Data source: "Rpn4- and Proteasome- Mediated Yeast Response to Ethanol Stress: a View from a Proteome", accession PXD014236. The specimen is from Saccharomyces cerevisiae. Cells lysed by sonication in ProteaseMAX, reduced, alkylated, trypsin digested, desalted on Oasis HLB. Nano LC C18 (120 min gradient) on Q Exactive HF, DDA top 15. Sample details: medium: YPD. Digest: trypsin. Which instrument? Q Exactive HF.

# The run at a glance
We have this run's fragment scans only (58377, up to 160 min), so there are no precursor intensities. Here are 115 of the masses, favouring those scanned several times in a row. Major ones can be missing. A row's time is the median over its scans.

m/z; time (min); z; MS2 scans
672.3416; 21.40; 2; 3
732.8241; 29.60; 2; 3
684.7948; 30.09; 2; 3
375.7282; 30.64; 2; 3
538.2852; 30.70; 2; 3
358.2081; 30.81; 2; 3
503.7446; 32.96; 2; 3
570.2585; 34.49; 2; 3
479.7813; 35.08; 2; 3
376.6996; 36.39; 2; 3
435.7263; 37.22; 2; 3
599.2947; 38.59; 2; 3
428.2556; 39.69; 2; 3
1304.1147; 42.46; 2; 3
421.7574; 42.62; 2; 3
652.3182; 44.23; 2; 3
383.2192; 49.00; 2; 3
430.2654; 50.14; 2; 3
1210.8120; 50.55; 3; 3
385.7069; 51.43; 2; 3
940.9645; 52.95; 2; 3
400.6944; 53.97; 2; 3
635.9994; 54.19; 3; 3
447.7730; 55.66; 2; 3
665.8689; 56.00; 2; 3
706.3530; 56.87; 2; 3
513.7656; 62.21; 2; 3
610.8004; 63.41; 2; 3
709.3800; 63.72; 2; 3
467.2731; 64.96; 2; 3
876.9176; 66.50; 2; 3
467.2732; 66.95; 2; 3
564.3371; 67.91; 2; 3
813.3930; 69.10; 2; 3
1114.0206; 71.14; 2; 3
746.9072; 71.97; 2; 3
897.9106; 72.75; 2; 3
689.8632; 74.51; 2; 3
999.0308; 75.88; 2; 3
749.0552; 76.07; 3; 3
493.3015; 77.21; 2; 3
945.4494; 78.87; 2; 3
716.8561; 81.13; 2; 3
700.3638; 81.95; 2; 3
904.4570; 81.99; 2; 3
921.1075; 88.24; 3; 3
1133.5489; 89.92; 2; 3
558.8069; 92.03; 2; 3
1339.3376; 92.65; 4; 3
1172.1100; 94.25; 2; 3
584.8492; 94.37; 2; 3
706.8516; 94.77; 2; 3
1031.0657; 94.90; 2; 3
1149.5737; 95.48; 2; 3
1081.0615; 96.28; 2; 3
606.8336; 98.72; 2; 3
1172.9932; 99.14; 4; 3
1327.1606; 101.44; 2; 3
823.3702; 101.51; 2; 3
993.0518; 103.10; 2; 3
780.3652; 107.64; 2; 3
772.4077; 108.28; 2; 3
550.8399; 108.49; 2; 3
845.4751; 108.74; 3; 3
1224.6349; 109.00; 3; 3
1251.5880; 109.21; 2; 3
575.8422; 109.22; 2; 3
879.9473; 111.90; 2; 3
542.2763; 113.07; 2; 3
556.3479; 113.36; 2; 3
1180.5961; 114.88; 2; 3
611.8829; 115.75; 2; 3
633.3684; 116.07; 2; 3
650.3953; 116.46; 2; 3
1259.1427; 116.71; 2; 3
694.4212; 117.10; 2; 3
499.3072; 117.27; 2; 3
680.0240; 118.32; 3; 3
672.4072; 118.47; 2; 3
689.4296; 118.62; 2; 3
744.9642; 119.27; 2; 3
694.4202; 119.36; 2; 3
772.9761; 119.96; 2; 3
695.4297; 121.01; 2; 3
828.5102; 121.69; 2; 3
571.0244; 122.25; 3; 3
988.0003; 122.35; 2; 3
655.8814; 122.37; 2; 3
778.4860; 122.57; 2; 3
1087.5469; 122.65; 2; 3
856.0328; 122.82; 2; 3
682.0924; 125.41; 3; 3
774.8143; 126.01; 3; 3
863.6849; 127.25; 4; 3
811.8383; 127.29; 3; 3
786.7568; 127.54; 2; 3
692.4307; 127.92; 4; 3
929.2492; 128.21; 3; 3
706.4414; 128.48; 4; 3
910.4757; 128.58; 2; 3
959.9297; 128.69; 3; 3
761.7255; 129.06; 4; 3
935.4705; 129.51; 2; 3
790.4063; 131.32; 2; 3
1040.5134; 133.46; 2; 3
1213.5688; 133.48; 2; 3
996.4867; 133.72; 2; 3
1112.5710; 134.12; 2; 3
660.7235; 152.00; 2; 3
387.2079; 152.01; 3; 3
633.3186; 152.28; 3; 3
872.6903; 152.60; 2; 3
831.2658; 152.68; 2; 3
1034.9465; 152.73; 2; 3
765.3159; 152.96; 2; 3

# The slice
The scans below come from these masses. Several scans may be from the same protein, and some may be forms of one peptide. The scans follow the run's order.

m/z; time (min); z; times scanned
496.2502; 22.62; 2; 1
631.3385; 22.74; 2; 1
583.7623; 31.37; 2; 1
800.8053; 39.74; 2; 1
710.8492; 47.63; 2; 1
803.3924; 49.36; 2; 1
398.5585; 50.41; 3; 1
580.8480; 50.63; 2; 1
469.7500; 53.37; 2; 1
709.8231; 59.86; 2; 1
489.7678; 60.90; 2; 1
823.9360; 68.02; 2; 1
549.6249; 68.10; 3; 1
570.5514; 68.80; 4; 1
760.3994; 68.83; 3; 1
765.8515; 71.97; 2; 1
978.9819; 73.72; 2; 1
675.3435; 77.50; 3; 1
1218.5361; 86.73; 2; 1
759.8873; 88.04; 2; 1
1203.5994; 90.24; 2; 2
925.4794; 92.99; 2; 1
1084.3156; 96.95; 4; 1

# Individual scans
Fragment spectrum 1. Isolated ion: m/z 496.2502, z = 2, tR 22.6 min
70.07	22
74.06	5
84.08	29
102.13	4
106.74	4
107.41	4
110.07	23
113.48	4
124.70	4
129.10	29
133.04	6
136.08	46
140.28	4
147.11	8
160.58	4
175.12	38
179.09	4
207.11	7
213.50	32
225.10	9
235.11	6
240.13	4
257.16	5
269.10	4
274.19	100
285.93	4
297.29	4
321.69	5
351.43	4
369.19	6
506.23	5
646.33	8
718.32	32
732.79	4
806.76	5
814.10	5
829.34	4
Ion assignments: 274.19: y2, 136.08: immonium Y, 175.12: y1, 718.32: b6, 70.07: immonium P, 207.11: a2, 369.19: internal DRP, 235.11: b2, 321.69: y5++, 506.23: b4, 257.16: y2-NH3
Proposed sequence: YADRPDVR
Probability correct: 0.80
Protein: Histidinol-phosphatase (HIS2, P38635), if the peptide is right

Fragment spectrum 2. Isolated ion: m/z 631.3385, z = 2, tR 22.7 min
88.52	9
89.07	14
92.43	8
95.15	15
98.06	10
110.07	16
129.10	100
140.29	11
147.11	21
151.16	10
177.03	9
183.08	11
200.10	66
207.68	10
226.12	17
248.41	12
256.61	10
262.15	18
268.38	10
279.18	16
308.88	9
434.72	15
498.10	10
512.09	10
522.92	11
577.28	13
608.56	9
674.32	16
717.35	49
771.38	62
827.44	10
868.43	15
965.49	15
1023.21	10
Ion assignments: 129.10: y1-H2O, 771.38: y7, 147.11: y1, 279.18: b3-H2O, 674.32: y6, 434.72: y8++, 965.49: y9, 868.43: y8, 577.28: y5
Proposed sequence: KPAPPPPGMQNK
Probability correct: 0.99
Protein: Myosin-5 (MYO5, Q04439)

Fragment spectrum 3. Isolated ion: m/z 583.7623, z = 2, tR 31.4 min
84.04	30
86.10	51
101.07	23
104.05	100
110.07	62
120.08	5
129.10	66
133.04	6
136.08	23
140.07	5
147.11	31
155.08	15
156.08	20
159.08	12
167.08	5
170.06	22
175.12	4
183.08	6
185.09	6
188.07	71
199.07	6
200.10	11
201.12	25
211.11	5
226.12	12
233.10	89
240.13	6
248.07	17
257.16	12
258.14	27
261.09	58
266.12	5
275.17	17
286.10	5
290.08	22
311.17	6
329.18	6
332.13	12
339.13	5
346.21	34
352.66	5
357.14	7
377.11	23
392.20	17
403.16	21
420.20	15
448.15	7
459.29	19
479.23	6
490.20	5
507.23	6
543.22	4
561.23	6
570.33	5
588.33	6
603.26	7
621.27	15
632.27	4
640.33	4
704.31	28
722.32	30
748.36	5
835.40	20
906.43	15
Ion assignments: 104.05: immonium M, 233.10: a2, 129.10: y1-H2O, 261.09: b2, 86.10: immonium L/I, 346.21: y3, 147.11: y1, 84.04: immonium E-H2O, 258.14: y2-NH3, 101.07: immonium Q, 377.11: internal SC(cam)E, 290.08: internal C(cam)E, 403.16: internal C(cam)EL, 835.40: y7, 459.29: y4, 248.07: internal SC(cam), 275.17: y2, 906.43: y8, 257.16: y2-H2O, 332.13: b3, 159.08: internal AS, 200.10: internal AQ, 448.15: internal EASC(cam), 133.04: immonium C(cam), 329.18: y3-NH3, 588.33: y5, 490.20: internal SC(cam)EL, 748.36: y6, 570.33: y5-H2O
Proposed sequence: MEASC(cam)ELAQK
Probability correct: 0.99
Protein: Ribonucleoside-diphosphate reductase large chain 1 (RNR1, P21524)

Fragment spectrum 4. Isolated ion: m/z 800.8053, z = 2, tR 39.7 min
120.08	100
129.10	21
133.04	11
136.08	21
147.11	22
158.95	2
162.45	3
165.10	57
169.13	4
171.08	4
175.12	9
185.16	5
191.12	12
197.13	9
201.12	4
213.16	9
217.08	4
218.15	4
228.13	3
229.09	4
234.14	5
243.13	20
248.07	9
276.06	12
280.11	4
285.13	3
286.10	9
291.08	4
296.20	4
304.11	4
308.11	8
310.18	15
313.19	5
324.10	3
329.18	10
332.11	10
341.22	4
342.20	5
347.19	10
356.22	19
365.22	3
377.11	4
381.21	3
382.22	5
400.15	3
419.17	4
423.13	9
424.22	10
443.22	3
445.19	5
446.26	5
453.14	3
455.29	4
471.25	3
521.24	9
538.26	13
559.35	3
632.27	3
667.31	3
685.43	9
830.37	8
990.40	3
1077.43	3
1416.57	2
Ion assignments: 120.08: immonium F, 147.11: y1, 129.10: y1-H2O, 136.08: immonium Y, 310.18: y2, 538.26: y4, 133.04: immonium C(cam), 424.22: y3, 521.24: y4-NH3, 286.10: internal DTS-H2O, 423.13: b3, 830.37: y6, 308.11: b2, 304.11: internal DTS, 280.11: a2, 377.11: internal C(cam)DT, 990.40: y7, 453.14: internal C(cam)YE, 667.31: y5, 1077.43: y8
Proposed sequence: FC(cam)DTSC(cam)YENNYK
Probability correct: 0.99
Protein: Methionine aminopeptidase 1 (MAP1, Q01662)

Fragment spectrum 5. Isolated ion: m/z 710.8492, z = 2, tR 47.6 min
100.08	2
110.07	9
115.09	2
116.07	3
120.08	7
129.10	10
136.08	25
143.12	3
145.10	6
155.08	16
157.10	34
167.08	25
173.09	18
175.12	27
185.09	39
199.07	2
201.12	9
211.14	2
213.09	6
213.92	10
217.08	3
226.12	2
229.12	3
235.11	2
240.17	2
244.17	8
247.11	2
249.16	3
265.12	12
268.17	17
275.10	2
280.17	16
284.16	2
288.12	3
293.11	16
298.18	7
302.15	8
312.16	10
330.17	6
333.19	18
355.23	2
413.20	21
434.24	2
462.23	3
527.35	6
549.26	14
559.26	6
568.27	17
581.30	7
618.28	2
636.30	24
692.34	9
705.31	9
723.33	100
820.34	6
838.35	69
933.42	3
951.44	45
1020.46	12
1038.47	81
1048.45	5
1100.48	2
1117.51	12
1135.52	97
Ion assignments: 723.33: y7, 1135.52: y11, 1038.47: y10, 838.35: y8, 951.44: y9, 185.09: internal PS, 157.10: internal PS-CO, 175.12: y1, 167.08: internal PS-H2O, 636.30: y6, 413.20: internal PSLD, 333.19: y3, 173.09: b2, 268.17: b3-H2O, 568.27: y11++, 155.08: b2-H2O, 280.17: internal IPS-H2O, 549.26: y5, 1020.46: y10-H2O, 1117.51: y11-H2O, 705.31: y7-H2O, 201.12: internal SL, 298.18: internal IPS, 820.34: y8-H2O, 145.10: a2, 559.26: y11-H2O++, 288.12: internal SEA, 462.23: y4, 217.08: internal SE, 933.42: y9-H2O, 229.12: internal LD, 211.14: internal IP, 199.07: internal SE-H2O, 618.28: y6-H2O
Proposed sequence: ATIPSLDSSSEASR
Probability correct: 0.99
Protein: Ribonucleoside-diphosphate reductase large chain 1 (RNR1, P21524)

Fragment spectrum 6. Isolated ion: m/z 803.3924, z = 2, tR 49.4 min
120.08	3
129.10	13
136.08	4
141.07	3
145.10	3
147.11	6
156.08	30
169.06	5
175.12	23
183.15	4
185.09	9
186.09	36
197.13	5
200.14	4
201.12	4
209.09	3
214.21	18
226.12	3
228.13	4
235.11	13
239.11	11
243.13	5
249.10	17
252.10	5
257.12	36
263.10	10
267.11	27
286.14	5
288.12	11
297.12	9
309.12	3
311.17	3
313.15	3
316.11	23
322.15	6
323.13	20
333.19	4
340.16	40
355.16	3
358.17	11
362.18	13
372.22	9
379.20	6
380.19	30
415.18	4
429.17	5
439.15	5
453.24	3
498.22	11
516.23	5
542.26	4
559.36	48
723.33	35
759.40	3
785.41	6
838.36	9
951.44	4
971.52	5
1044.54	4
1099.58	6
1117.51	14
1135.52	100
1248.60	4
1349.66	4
Relative to scan 5, this peptide measures about 185.09 Da heavier. Recurring here: that scan's y1, y3, y7, y8, y9 and y11. Shifted by that mass: scan 5's b2 to 358.17 (b4 here).
Ion assignments: 1135.52: y11, 340.16: b4-H2O, 186.09: b2, 257.12: b3, 723.33: y7, 175.12: y1, 1117.51: y11-H2O, 288.12: internal SEA, 239.11: b3-H2O, 358.17: b4, 185.09: internal PS, 838.36: y8, 169.06: b2-NH3, 1349.66: y13, 951.44: y9, 201.12: internal SL, 1248.60: y12, 333.19: y3, 453.24: b5-H2O
Proposed sequence: ANATIPSLDSSSEASR
Probability correct: 0.99
Protein: Ribonucleoside-diphosphate reductase large chain 1 (RNR1, P21524)

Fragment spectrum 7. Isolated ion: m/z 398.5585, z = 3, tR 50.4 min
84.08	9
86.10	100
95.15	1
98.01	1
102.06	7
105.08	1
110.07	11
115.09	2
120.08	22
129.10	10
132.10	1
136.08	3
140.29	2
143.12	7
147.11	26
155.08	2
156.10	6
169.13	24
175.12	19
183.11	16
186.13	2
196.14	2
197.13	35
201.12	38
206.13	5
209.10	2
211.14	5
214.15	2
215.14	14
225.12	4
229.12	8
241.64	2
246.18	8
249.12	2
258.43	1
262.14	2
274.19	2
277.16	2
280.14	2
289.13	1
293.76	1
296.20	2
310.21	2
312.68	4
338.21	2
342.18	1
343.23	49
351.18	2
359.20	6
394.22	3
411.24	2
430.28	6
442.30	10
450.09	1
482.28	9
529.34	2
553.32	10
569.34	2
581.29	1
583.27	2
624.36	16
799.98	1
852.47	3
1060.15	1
Ion assignments: 86.10: immonium L/I, 201.12: a2, 175.12: y1, 624.36: y6, 110.07: immonium H, 553.32: y5, 482.28: y4, 229.12: b2, 102.06: a1, 206.13: y3++, 312.68: y6++, 852.47: y8, 394.22: y3-NH3, 209.10: internal AH, 411.24: y3, 280.14: internal AAH, 277.16: y5++, 351.18: internal AAAH, 274.19: y2, 241.64: y4++
Proposed sequence: EVLDIAAAHVR
Probability correct: 0.99
Protein: Methionine aminopeptidase 1 (MAP1, Q01662)

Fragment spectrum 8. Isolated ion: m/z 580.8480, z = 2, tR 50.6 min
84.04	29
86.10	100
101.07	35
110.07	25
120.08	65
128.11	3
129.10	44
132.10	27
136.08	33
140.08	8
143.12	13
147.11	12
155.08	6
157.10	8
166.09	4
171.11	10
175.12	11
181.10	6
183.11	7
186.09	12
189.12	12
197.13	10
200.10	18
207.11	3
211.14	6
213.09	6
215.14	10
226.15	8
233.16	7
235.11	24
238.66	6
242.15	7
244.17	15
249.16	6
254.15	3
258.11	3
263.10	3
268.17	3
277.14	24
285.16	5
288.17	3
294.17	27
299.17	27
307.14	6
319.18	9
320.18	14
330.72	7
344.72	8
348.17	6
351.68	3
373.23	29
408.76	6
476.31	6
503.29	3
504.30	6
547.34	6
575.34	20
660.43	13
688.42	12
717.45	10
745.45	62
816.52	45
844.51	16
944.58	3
Ion assignments: 86.10: immonium L/I, 745.45: b7, 816.52: a8, 101.07: immonium Q, 373.23: b7++, 84.04: immonium Q-NH3, 299.17: y3-H2O, 132.10: y1, 294.17: b2, 110.07: immonium H, 277.14: b2-NH3, 575.34: b5, 844.51: b8, 660.43: a6, 189.12: y2, 688.42: b6, 717.45: a7, 171.11: y2-H2O, 344.72: b6++, 242.15: internal ALG, 547.34: a5, 504.30: b4, 476.31: a4, 285.16: internal GVQ, 288.17: b5++
Proposed sequence: HRPIALGVQGL
Probability correct: 0.99
Protein: Ribonucleoside-diphosphate reductase large chain 1 (RNR1, P21524) (or a close relative)

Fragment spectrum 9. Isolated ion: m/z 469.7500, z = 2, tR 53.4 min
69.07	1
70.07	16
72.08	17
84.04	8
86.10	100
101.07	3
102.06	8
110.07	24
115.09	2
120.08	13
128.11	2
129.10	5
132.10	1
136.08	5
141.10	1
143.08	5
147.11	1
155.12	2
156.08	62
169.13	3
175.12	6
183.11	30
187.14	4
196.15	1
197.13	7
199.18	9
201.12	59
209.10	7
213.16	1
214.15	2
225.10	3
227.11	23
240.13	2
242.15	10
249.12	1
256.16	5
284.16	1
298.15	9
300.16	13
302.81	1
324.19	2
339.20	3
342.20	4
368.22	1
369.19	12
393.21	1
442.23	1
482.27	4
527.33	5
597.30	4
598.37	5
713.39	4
Compared with scan 7, the neutral mass is about 255.17 Da lighter. Moved by the same mass: that scan's y3 to 156.08 (y1 here), y4 to 227.11 (y2 here), y5 to 298.15 (y3 here), y6 to 369.19 (y4 here), y8 to 597.30 (y6 here).
Ion assignments: 86.10: immonium L/I, 156.08: y1, 201.12: a2, 110.07: immonium H, 227.11: y2, 72.08: immonium V, 300.16: internal DIA, 369.19: y4, 298.15: y3, 84.04: immonium E-H2O, 102.06: a1, 209.10: y2-H2O, 256.16: internal IAA, 143.08: internal AA, 342.20: b3, 482.27: y5, 597.30: y6, 324.19: b3-H2O, 115.09: internal AA-CO, 213.16: internal VL
Proposed sequence: EVLDIAAAH
Probability correct: 0.99
Protein: Methionine aminopeptidase 1 (MAP1, Q01662)

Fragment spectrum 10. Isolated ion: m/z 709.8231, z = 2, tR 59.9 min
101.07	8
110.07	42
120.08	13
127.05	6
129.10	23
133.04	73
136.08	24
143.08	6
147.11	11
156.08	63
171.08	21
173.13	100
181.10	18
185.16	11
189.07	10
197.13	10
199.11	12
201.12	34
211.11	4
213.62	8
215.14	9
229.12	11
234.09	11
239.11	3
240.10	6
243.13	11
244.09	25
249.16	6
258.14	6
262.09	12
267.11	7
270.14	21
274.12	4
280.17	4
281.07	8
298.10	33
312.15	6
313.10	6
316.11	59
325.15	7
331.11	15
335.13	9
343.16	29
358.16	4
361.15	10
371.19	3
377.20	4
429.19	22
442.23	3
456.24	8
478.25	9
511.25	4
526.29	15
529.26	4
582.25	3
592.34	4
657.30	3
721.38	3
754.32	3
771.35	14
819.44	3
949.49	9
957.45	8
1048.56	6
Ion assignments: 173.13: a2, 133.04: immonium C(cam), 156.08: y1, 316.11: y2, 110.07: immonium H, 201.12: b2, 298.10: y2-H2O, 343.16: internal VNE, 429.19: y3, 771.35: y6, 361.15: b3, 456.24: internal NEVI, 957.45: y8, 325.15: internal VNE-H2O, 754.32: y6-NH3, 657.30: y5, 442.23: internal VNEV
Proposed sequence: SLC(cam)TSVNEVIC(cam)H
Probability correct: 0.99
Protein: Methionine aminopeptidase 1 (MAP1, Q01662)

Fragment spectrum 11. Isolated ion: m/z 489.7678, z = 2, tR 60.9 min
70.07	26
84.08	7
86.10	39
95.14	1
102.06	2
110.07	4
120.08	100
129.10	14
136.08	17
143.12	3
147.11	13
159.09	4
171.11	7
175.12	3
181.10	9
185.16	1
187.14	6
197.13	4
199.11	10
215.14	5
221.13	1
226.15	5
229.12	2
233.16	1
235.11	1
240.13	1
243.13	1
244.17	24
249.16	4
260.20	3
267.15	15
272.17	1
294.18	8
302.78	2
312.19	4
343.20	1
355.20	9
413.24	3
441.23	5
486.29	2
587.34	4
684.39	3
Ion assignments: 120.08: immonium F, 86.10: immonium L/I, 70.07: immonium P, 244.17: y2, 267.15: a2, 129.10: y1-H2O, 147.11: y1, 199.11: internal PT, 181.10: internal PT-H2O, 355.20: y3-H2O, 294.18: internal PTI-H2O, 171.11: internal PT-CO, 84.08: immonium K-NH3, 187.14: internal TI-CO, 226.15: y2-H2O, 215.14: internal TI, 441.23: internal PTIE, 312.19: internal PTI, 587.34: y5, 197.13: internal TI-H2O, 684.39: y6, 102.06: immonium E, 486.29: y4, 243.13: internal IE
Proposed sequence: FFPTIEPK
Probability correct: 0.99
Protein: Tricalbin-2 (TCB2, P48231)

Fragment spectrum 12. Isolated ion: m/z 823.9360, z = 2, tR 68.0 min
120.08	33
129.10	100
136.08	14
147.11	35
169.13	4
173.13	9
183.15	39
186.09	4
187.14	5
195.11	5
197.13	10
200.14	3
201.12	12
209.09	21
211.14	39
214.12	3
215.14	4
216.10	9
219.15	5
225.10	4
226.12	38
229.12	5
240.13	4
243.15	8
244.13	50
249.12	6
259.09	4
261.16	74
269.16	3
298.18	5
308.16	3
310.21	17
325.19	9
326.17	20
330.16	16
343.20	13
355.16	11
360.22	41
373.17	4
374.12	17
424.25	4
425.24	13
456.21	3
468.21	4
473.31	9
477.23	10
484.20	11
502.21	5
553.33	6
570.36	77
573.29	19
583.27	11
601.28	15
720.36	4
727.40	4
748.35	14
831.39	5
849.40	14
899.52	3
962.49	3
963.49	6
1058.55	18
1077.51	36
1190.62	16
Ion assignments: 129.10: y1-H2O, 570.36: y5, 261.16: y2, 244.13: b2, 360.22: y3, 183.15: internal PI-CO, 211.14: internal PI, 226.12: b2-H2O, 1077.51: b9, 147.11: y1, 120.08: immonium F, 326.17: internal LDP, 573.29: a5, 310.21: internal PIV, 374.12: internal DEE, 330.16: internal TLD, 601.28: b5, 849.40: b7, 748.35: b6, 343.20: y3-NH3, 425.24: internal DPIV, 201.12: internal EV-CO, 355.16: b3-H2O, 484.20: b4-H2O, 583.27: b5-H2O, 477.23: internal EVFT, 197.13: internal TL-H2O, 473.31: y4, 243.15: y2-H2O, 553.33: y5-NH3, 249.12: internal FT, 502.21: b4, 229.12: internal EV, 831.39: b7-H2O, 187.14: internal TL-CO, 259.09: internal EE, 720.36: a6, 424.25: internal PIVN, 215.14: internal TL, 373.17: b3, 899.52: y8, 962.49: b8, 214.12: internal VN
Proposed sequence: KDEEVFTLDPIVNK
Probability correct: 0.99
Protein: Cruciform DNA-recognizing protein 1 (CRP1, P38845)

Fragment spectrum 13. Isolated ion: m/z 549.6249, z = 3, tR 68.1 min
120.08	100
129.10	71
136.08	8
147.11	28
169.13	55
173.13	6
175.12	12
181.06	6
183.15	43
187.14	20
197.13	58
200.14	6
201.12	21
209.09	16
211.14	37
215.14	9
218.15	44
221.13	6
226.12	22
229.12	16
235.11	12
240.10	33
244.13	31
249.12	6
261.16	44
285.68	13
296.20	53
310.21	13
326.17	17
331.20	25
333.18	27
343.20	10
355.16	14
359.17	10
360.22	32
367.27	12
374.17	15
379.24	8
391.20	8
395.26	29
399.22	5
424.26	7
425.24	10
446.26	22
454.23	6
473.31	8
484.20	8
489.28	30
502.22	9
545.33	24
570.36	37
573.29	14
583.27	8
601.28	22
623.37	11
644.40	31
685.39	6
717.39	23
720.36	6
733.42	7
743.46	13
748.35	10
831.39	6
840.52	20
The same neutral mass as scan 12, in a different charge state and at about the same time. Shared peaks include that scan's b4, b5, b6, y1, y2, y3, y4 and y5.
Ion assignments: 120.08: immonium F, 129.10: y1-H2O, 261.16: y2, 570.36: y5, 360.22: y3, 244.13: b2, 147.11: y1, 601.28: b5, 226.12: b2-H2O, 326.17: internal LDP, 573.29: a5, 355.16: b3-H2O, 310.21: internal PIV, 285.68: y5++, 425.24: internal DPIV, 748.35: b6, 343.20: y6++, 502.22: b4, 473.31: y4, 583.27: b5-H2O, 484.20: b4-H2O, 424.26: internal PIVN, 831.39: b7-H2O, 720.36: a6, 685.39: y6
Proposed sequence: KDEEVFTLDPIVNK
Probability correct: 0.99
Protein: Cruciform DNA-recognizing protein 1 (CRP1, P38845)

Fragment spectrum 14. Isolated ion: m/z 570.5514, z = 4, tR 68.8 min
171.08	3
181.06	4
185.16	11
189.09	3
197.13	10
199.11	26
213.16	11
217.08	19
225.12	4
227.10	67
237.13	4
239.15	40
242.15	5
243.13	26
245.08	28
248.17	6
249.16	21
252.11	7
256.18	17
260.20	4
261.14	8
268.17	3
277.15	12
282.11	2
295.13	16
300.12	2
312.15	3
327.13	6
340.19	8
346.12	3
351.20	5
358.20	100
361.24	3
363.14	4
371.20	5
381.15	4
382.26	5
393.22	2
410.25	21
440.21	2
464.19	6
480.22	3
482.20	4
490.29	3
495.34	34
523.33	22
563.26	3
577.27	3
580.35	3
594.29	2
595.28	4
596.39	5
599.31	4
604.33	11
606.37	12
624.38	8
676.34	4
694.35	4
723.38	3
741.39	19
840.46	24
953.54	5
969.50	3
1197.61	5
Ion assignments: 239.15: b2-NH3, 495.34: a5, 840.46: b8, 523.33: b5, 410.25: b4, 741.39: y6, 256.18: b2, 606.37: b6-H2O, 604.33: y5, 624.38: b6, 371.20: y6++, 382.26: a4, 1197.61: b11, 596.39: a6, 953.54: y8, 482.20: internal HNET, 237.13: y4-NH3++, 260.20: y2, 599.31: b11++, 363.14: internal HNE-H2O, 381.15: internal HNE, 346.12: internal TDE, 268.17: internal PGI, 723.38: y6-H2O, 490.29: y4, 480.22: internal VHNE, 969.50: b9, 361.24: y3, 393.22: b4-NH3
Proposed sequence: VRPGITTDELDEIVHNETIK
Probability correct: 0.99
Protein: Methionine aminopeptidase 1 (MAP1, Q01662)

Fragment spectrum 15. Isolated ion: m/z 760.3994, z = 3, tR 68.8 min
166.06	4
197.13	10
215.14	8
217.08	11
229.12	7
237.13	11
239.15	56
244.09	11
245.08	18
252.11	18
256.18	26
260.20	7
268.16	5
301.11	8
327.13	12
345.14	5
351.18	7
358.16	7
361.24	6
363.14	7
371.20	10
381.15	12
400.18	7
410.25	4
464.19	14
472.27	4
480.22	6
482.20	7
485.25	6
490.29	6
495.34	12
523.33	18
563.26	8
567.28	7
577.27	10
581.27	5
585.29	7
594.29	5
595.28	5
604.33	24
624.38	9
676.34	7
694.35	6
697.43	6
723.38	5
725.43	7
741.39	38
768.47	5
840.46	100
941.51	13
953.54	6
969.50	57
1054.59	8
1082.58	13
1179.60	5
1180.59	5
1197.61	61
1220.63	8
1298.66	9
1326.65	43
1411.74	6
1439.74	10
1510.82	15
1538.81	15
Same neutral mass as scan 14, at another charge and at about the same time. Recurring here: scan 14's b11, y2, y3, y4, y5, y6, y6++ and y8.
Ion assignments: 840.46: b8, 1197.61: b11, 969.50: b9, 239.15: b2-NH3, 1326.65: b12, 741.39: y6, 256.18: b2, 604.33: y5, 523.33: b5, 245.08: internal DE, 252.11: internal HN, 1510.82: a14, 1538.81: b14, 941.51: a9, 1082.58: b10, 327.13: internal NET-H2O, 495.34: a5, 381.15: internal HNE, 217.08: internal TD, 237.13: y4-NH3++, 244.09: internal NE, 1439.74: b13, 197.13: internal IT-H2O, 371.20: y6++, 624.38: b6, 1298.66: a12, 1054.59: a10, 215.14: internal IT, 482.20: internal HNET, 358.16: internal DEL, 585.29: internal PGITTD, 363.14: internal HNE-H2O, 229.12: internal LD, 351.18: internal VHN, 725.43: b7, 260.20: y2, 480.22: internal VHNE, 485.25: b9++, 490.29: y4, 697.43: a7, 1411.74: a13, 361.24: y3, 953.54: y8, 723.38: y6-H2O, 268.16: internal PGI, 1180.59: b11-NH3, 345.14: internal NET, 1179.60: b11-H2O, 472.27: y4-H2O, 410.25: b4
Proposed sequence: VRPGITTDELDEIVHNETIK
Probability correct: 0.99
Protein: Methionine aminopeptidase 1 (MAP1, Q01662)

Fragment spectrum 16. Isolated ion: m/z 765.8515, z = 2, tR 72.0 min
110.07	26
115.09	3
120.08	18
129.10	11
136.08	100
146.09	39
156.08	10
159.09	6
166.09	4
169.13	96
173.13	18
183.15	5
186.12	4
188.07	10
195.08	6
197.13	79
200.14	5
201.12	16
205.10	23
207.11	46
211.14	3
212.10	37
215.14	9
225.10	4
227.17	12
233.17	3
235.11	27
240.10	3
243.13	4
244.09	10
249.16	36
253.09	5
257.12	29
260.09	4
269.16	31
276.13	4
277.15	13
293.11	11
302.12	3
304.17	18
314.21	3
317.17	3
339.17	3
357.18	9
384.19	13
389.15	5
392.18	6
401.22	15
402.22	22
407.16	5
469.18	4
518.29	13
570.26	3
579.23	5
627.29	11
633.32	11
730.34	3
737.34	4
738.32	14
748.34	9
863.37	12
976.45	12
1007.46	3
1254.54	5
Ion assignments: 136.08: immonium Y, 249.16: a2, 518.29: y4, 277.15: b2, 863.37: y7, 976.45: y8, 633.32: y5, 748.34: y6, 392.18: b3, 1254.54: y10, 570.26: y9++, 730.34: y6-H2O
Proposed sequence: LYDYLDDDETLR
Probability correct: 0.99
Protein: Thiamine pyrophosphokinase (THI80, P35202)

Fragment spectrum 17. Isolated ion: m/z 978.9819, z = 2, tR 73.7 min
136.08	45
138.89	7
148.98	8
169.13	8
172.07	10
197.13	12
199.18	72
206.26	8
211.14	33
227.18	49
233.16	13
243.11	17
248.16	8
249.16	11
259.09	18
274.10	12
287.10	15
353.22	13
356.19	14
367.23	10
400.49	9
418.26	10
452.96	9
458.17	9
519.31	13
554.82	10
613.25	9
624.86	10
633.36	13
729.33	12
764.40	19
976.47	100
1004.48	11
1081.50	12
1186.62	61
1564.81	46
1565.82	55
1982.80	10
Ion assignments: 976.47: y9, 199.18: a2, 1186.62: y11, 227.18: b2, 211.14: internal PL, 764.40: y7, 259.09: internal EE, 287.10: internal NGD, 633.36: y6, 519.31: y5, 418.26: y4, 172.07: internal NG, 458.17: internal PDMN, 248.16: y2
Proposed sequence: LLNGDEEPLPDMNTGITK
Probability correct: 0.90
Protein: Tricalbin-2 (TCB2, P48231)

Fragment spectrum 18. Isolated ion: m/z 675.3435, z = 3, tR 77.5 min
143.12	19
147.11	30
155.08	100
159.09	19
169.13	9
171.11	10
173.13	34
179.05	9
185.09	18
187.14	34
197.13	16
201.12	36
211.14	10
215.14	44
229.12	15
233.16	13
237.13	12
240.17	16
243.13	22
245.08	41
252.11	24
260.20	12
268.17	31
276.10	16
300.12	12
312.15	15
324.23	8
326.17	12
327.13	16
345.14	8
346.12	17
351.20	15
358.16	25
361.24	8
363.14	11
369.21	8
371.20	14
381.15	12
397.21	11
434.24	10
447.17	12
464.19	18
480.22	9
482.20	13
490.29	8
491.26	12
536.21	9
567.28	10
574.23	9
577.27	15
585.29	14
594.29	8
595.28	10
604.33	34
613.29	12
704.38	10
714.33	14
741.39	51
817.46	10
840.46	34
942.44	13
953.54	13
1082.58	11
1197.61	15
Against scan 15, this peptide measures about 255.17 Da lighter. The peaks in common include scan 15's y2, y3, y4, y5, y6, y6++ and y8. Shifted by that mass: scan 15's b4 to 155.08 (b2 here), b5 to 268.17 (b3 here), b6 to 369.21 (b4 here), b8 to 585.29 (b6 here), b9 to 714.33 (b7 here).
Ion assignments: 155.08: b2, 741.39: y6, 215.14: internal IT, 245.08: internal DE, 201.12: internal LD-CO, 840.46: y7, 604.33: y5, 187.14: internal IT-CO, 268.17: b3, 147.11: y1, 358.16: internal DEL, 252.11: internal HN, 243.13: internal EL, 143.12: internal GI-CO, 346.12: internal TDE, 197.13: internal IT-H2O, 240.17: a3, 327.13: internal NET-H2O, 1197.61: y10, 351.20: b4-H2O, 229.12: internal LD, 585.29: b6, 714.33: b7, 371.20: y6++, 953.54: y8, 942.44: b9, 482.20: internal HNET, 381.15: internal HNE, 447.17: internal TTDE, 260.20: y2, 237.13: y4-NH3++, 363.14: internal HNE-H2O, 1082.58: y9, 567.28: b6-H2O, 171.11: internal GI, 480.22: internal VHNE, 369.21: b4, 345.14: internal NET, 361.24: y3, 490.29: y4
Proposed sequence: PGITTDELDEIVHNETIK
Probability correct: 0.99
Protein: Methionine aminopeptidase 1 (MAP1, Q01662)

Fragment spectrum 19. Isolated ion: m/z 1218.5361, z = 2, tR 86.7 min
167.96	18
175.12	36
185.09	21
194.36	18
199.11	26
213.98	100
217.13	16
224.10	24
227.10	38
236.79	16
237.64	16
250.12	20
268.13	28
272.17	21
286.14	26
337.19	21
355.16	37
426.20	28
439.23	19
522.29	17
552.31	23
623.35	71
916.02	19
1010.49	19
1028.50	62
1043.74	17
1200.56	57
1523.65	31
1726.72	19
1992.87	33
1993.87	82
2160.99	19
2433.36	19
Ion assignments: 623.35: y5, 1028.50: y8, 1200.56: y10, 355.16: b4-H2O, 175.12: y1, 1992.87: y17, 1523.65: y12, 268.13: b3-H2O, 426.20: b5-H2O, 286.14: b3, 199.11: internal PT, 552.31: y4, 185.09: b2, 1010.49: y8-H2O, 439.23: y3
Proposed sequence: SPTSAPGLSDC(cam)YGDEFEALYTR
Probability correct: 0.90
Protein: Ribonucleoside-diphosphate reductase large chain 1 (RNR1, P21524)

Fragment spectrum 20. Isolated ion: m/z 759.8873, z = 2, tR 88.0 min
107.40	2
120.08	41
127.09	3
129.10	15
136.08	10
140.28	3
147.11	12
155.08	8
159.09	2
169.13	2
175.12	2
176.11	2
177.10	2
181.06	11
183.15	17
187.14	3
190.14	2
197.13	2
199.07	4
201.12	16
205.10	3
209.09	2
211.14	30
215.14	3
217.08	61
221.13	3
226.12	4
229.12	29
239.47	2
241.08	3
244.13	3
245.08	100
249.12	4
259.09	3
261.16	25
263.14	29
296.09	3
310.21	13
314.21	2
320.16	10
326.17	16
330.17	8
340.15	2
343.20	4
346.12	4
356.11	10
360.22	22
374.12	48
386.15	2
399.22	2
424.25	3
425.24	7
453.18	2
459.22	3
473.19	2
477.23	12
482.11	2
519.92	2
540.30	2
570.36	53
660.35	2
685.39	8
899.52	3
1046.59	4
Relative to scan 13, this peptide measures about 128.09 Da lighter. Shared peaks include that scan's y1, y2, y3, y5, y6 and y6++. Moved by the same mass: scan 13's b4 to 374.12 (b3 here), b5 to 473.19 (b4 here).
Ion assignments: 245.08: b2, 217.08: a2, 570.36: y5, 374.12: b3, 120.08: immonium F, 211.14: internal PI, 229.12: internal EV, 261.16: y2, 360.22: y3, 183.15: internal PI-CO, 326.17: internal LDP, 201.12: internal EV-CO, 129.10: y1-H2O, 310.21: internal PIV, 147.11: y1, 477.23: internal EVFT, 356.11: b3-H2O, 330.17: internal TLD, 685.39: y6, 425.24: internal DPIV, 249.12: internal FT, 1046.59: y9, 346.12: a3, 343.20: y6++, 244.13: y2-NH3, 215.14: internal TL, 221.13: internal FT-CO, 899.52: y8, 187.14: internal TL-CO, 259.09: internal EE, 241.08: internal EE-H2O, 424.25: internal PIVN, 473.19: b4, 197.13: internal TL-H2O
Proposed sequence: DEEVFTLDPIVNK
Probability correct: 0.99
Protein: Cruciform DNA-recognizing protein 1 (CRP1, P38845)

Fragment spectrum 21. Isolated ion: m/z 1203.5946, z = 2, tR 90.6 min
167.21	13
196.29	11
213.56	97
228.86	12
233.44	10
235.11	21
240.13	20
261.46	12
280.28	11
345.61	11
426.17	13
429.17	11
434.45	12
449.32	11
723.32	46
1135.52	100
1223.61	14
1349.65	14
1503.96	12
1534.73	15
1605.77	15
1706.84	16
Against scan 6, this peptide measures about 800.40 Da heavier. Shared peaks include scan 6's y7, y11 and y13.
Ion assignments: 1135.52: y11, 723.32: y7, 235.11: a2, 240.13: internal PAA, 1534.73: y15, 1605.77: y16, 1349.65: y13
Proposed sequence: DFVPAAVTANATIPSLDSSSEASR
Probability correct: 0.90
Protein: Ribonucleoside-diphosphate reductase large chain 1 (RNR1, P21524)

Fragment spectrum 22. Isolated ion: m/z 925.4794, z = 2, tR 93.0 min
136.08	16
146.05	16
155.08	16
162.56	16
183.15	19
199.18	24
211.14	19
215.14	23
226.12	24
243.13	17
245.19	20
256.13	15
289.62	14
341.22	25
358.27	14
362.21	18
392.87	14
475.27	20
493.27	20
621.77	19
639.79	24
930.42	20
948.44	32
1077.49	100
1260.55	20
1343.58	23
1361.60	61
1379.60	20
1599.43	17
Ion assignments: 1077.49: b9, 1361.60: b12-H2O, 948.44: b8, 639.79: b11++, 215.14: a2, 475.27: b4-H2O, 930.42: b8-H2O, 493.27: b4, 1260.55: b11-H2O, 1379.60: b12, 245.19: y2, 243.13: b2, 358.27: y3
Proposed sequence: ELIHPNEDENSTLLIL
Probability correct: 0.99
Protein: Thiamine pyrophosphokinase (THI80, P35202)

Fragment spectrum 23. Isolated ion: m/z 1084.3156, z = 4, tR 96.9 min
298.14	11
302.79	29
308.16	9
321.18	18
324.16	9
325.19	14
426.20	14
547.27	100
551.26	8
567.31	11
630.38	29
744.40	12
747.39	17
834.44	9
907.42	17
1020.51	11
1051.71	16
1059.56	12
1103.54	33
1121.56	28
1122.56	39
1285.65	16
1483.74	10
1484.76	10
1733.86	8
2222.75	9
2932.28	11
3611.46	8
Ion assignments: 547.27: y5, 1122.56: b10 iso1, 1103.54: b10-H2O, 1121.56: b10, 321.18: y3, 747.39: y7, 907.42: b8, 1285.65: y12, 325.19: internal PQV, 426.20: internal PEAQ, 1059.56: y10, 567.31: internal PLINE, 298.14: internal PEA, 1020.51: b9, 1484.76: y28-NH3++, 1483.74: y14, 324.16: internal PEP, 551.26: b5
Proposed sequence: EVAHNVQELTPQVEAVTPLINEPEPLPTPEAQISIPESSK picked at isotope +3
Probability correct: 0.90
Protein: Cruciform DNA-recognizing protein 1 (CRP1, P38845)

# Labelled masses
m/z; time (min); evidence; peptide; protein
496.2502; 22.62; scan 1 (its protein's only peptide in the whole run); YADRPDVR (uncertain); HIS2, if the peptide is right (rests on one peptide)
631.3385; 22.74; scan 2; KPAPPPPGMQNK; MYO5
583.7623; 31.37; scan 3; MEASC(cam)ELAQK; RNR1
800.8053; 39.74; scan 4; FC(cam)DTSC(cam)YENNYK; MAP1
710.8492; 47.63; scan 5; ATIPSLDSSSEASR; RNR1
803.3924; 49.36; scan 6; ANATIPSLDSSSEASR; RNR1
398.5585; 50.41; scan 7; EVLDIAAAHVR; MAP1
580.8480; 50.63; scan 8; HRPIALGVQGL; RNR1 (or a close relative)
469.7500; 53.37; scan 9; EVLDIAAAH; MAP1
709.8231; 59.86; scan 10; SLC(cam)TSVNEVIC(cam)H; MAP1
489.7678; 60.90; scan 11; FFPTIEPK; TCB2
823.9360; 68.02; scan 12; KDEEVFTLDPIVNK; CRP1
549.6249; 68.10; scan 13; KDEEVFTLDPIVNK; CRP1
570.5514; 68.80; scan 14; VRPGITTDELDEIVHNETIK; MAP1
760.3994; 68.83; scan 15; VRPGITTDELDEIVHNETIK; MAP1
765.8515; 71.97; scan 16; LYDYLDDDETLR; THI80
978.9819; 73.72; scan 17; LLNGDEEPLPDMNTGITK; TCB2
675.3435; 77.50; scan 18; PGITTDELDEIVHNETIK; MAP1
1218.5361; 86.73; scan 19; SPTSAPGLSDC(cam)YGDEFEALYTR; RNR1
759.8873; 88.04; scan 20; DEEVFTLDPIVNK; CRP1
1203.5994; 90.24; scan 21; DFVPAAVTANATIPSLDSSSEASR; RNR1
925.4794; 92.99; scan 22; ELIHPNEDENSTLLIL; THI80
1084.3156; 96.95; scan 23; EVAHNVQELTPQVEAVTPLINEPEPLPTPEAQISIPESSK picked at isotope +3; CRP1

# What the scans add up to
- Scans 3, 5, 6, 8, 19 and 21: 6 peptides of Ribonucleoside-diphosphate reductase large chain 1 (RNR1, P21524). These scans cover residues 352-373, 502-512, 544-553 and 790-813 of its 888 residues. 1 of the peptides could also come from a close relative.
- Scans 4, 7, 9, 10, 14, 15 and 18: 6 peptides of Methionine aminopeptidase 1 (MAP1, Q01662). These scans cover residues 49-60, 147-175 and 191-202 of its 387 residues.
- Scans 11 and 17: 2 peptides of Tricalbin-2 (TCB2, P48231). These scans cover residues 498-505 and 507-524 of its 1178 residues.
- Scans 12, 13, 20 and 23: 3 peptides of Cruciform DNA-recognizing protein 1 (CRP1, P38845). These scans cover residues 286-325 and 360-373 of its 465 residues.
- Scans 16 and 22: 2 peptides of Thiamine pyrophosphokinase (THI80, P35202). These scans cover residues 29-44 and 75-86 of its 319 residues.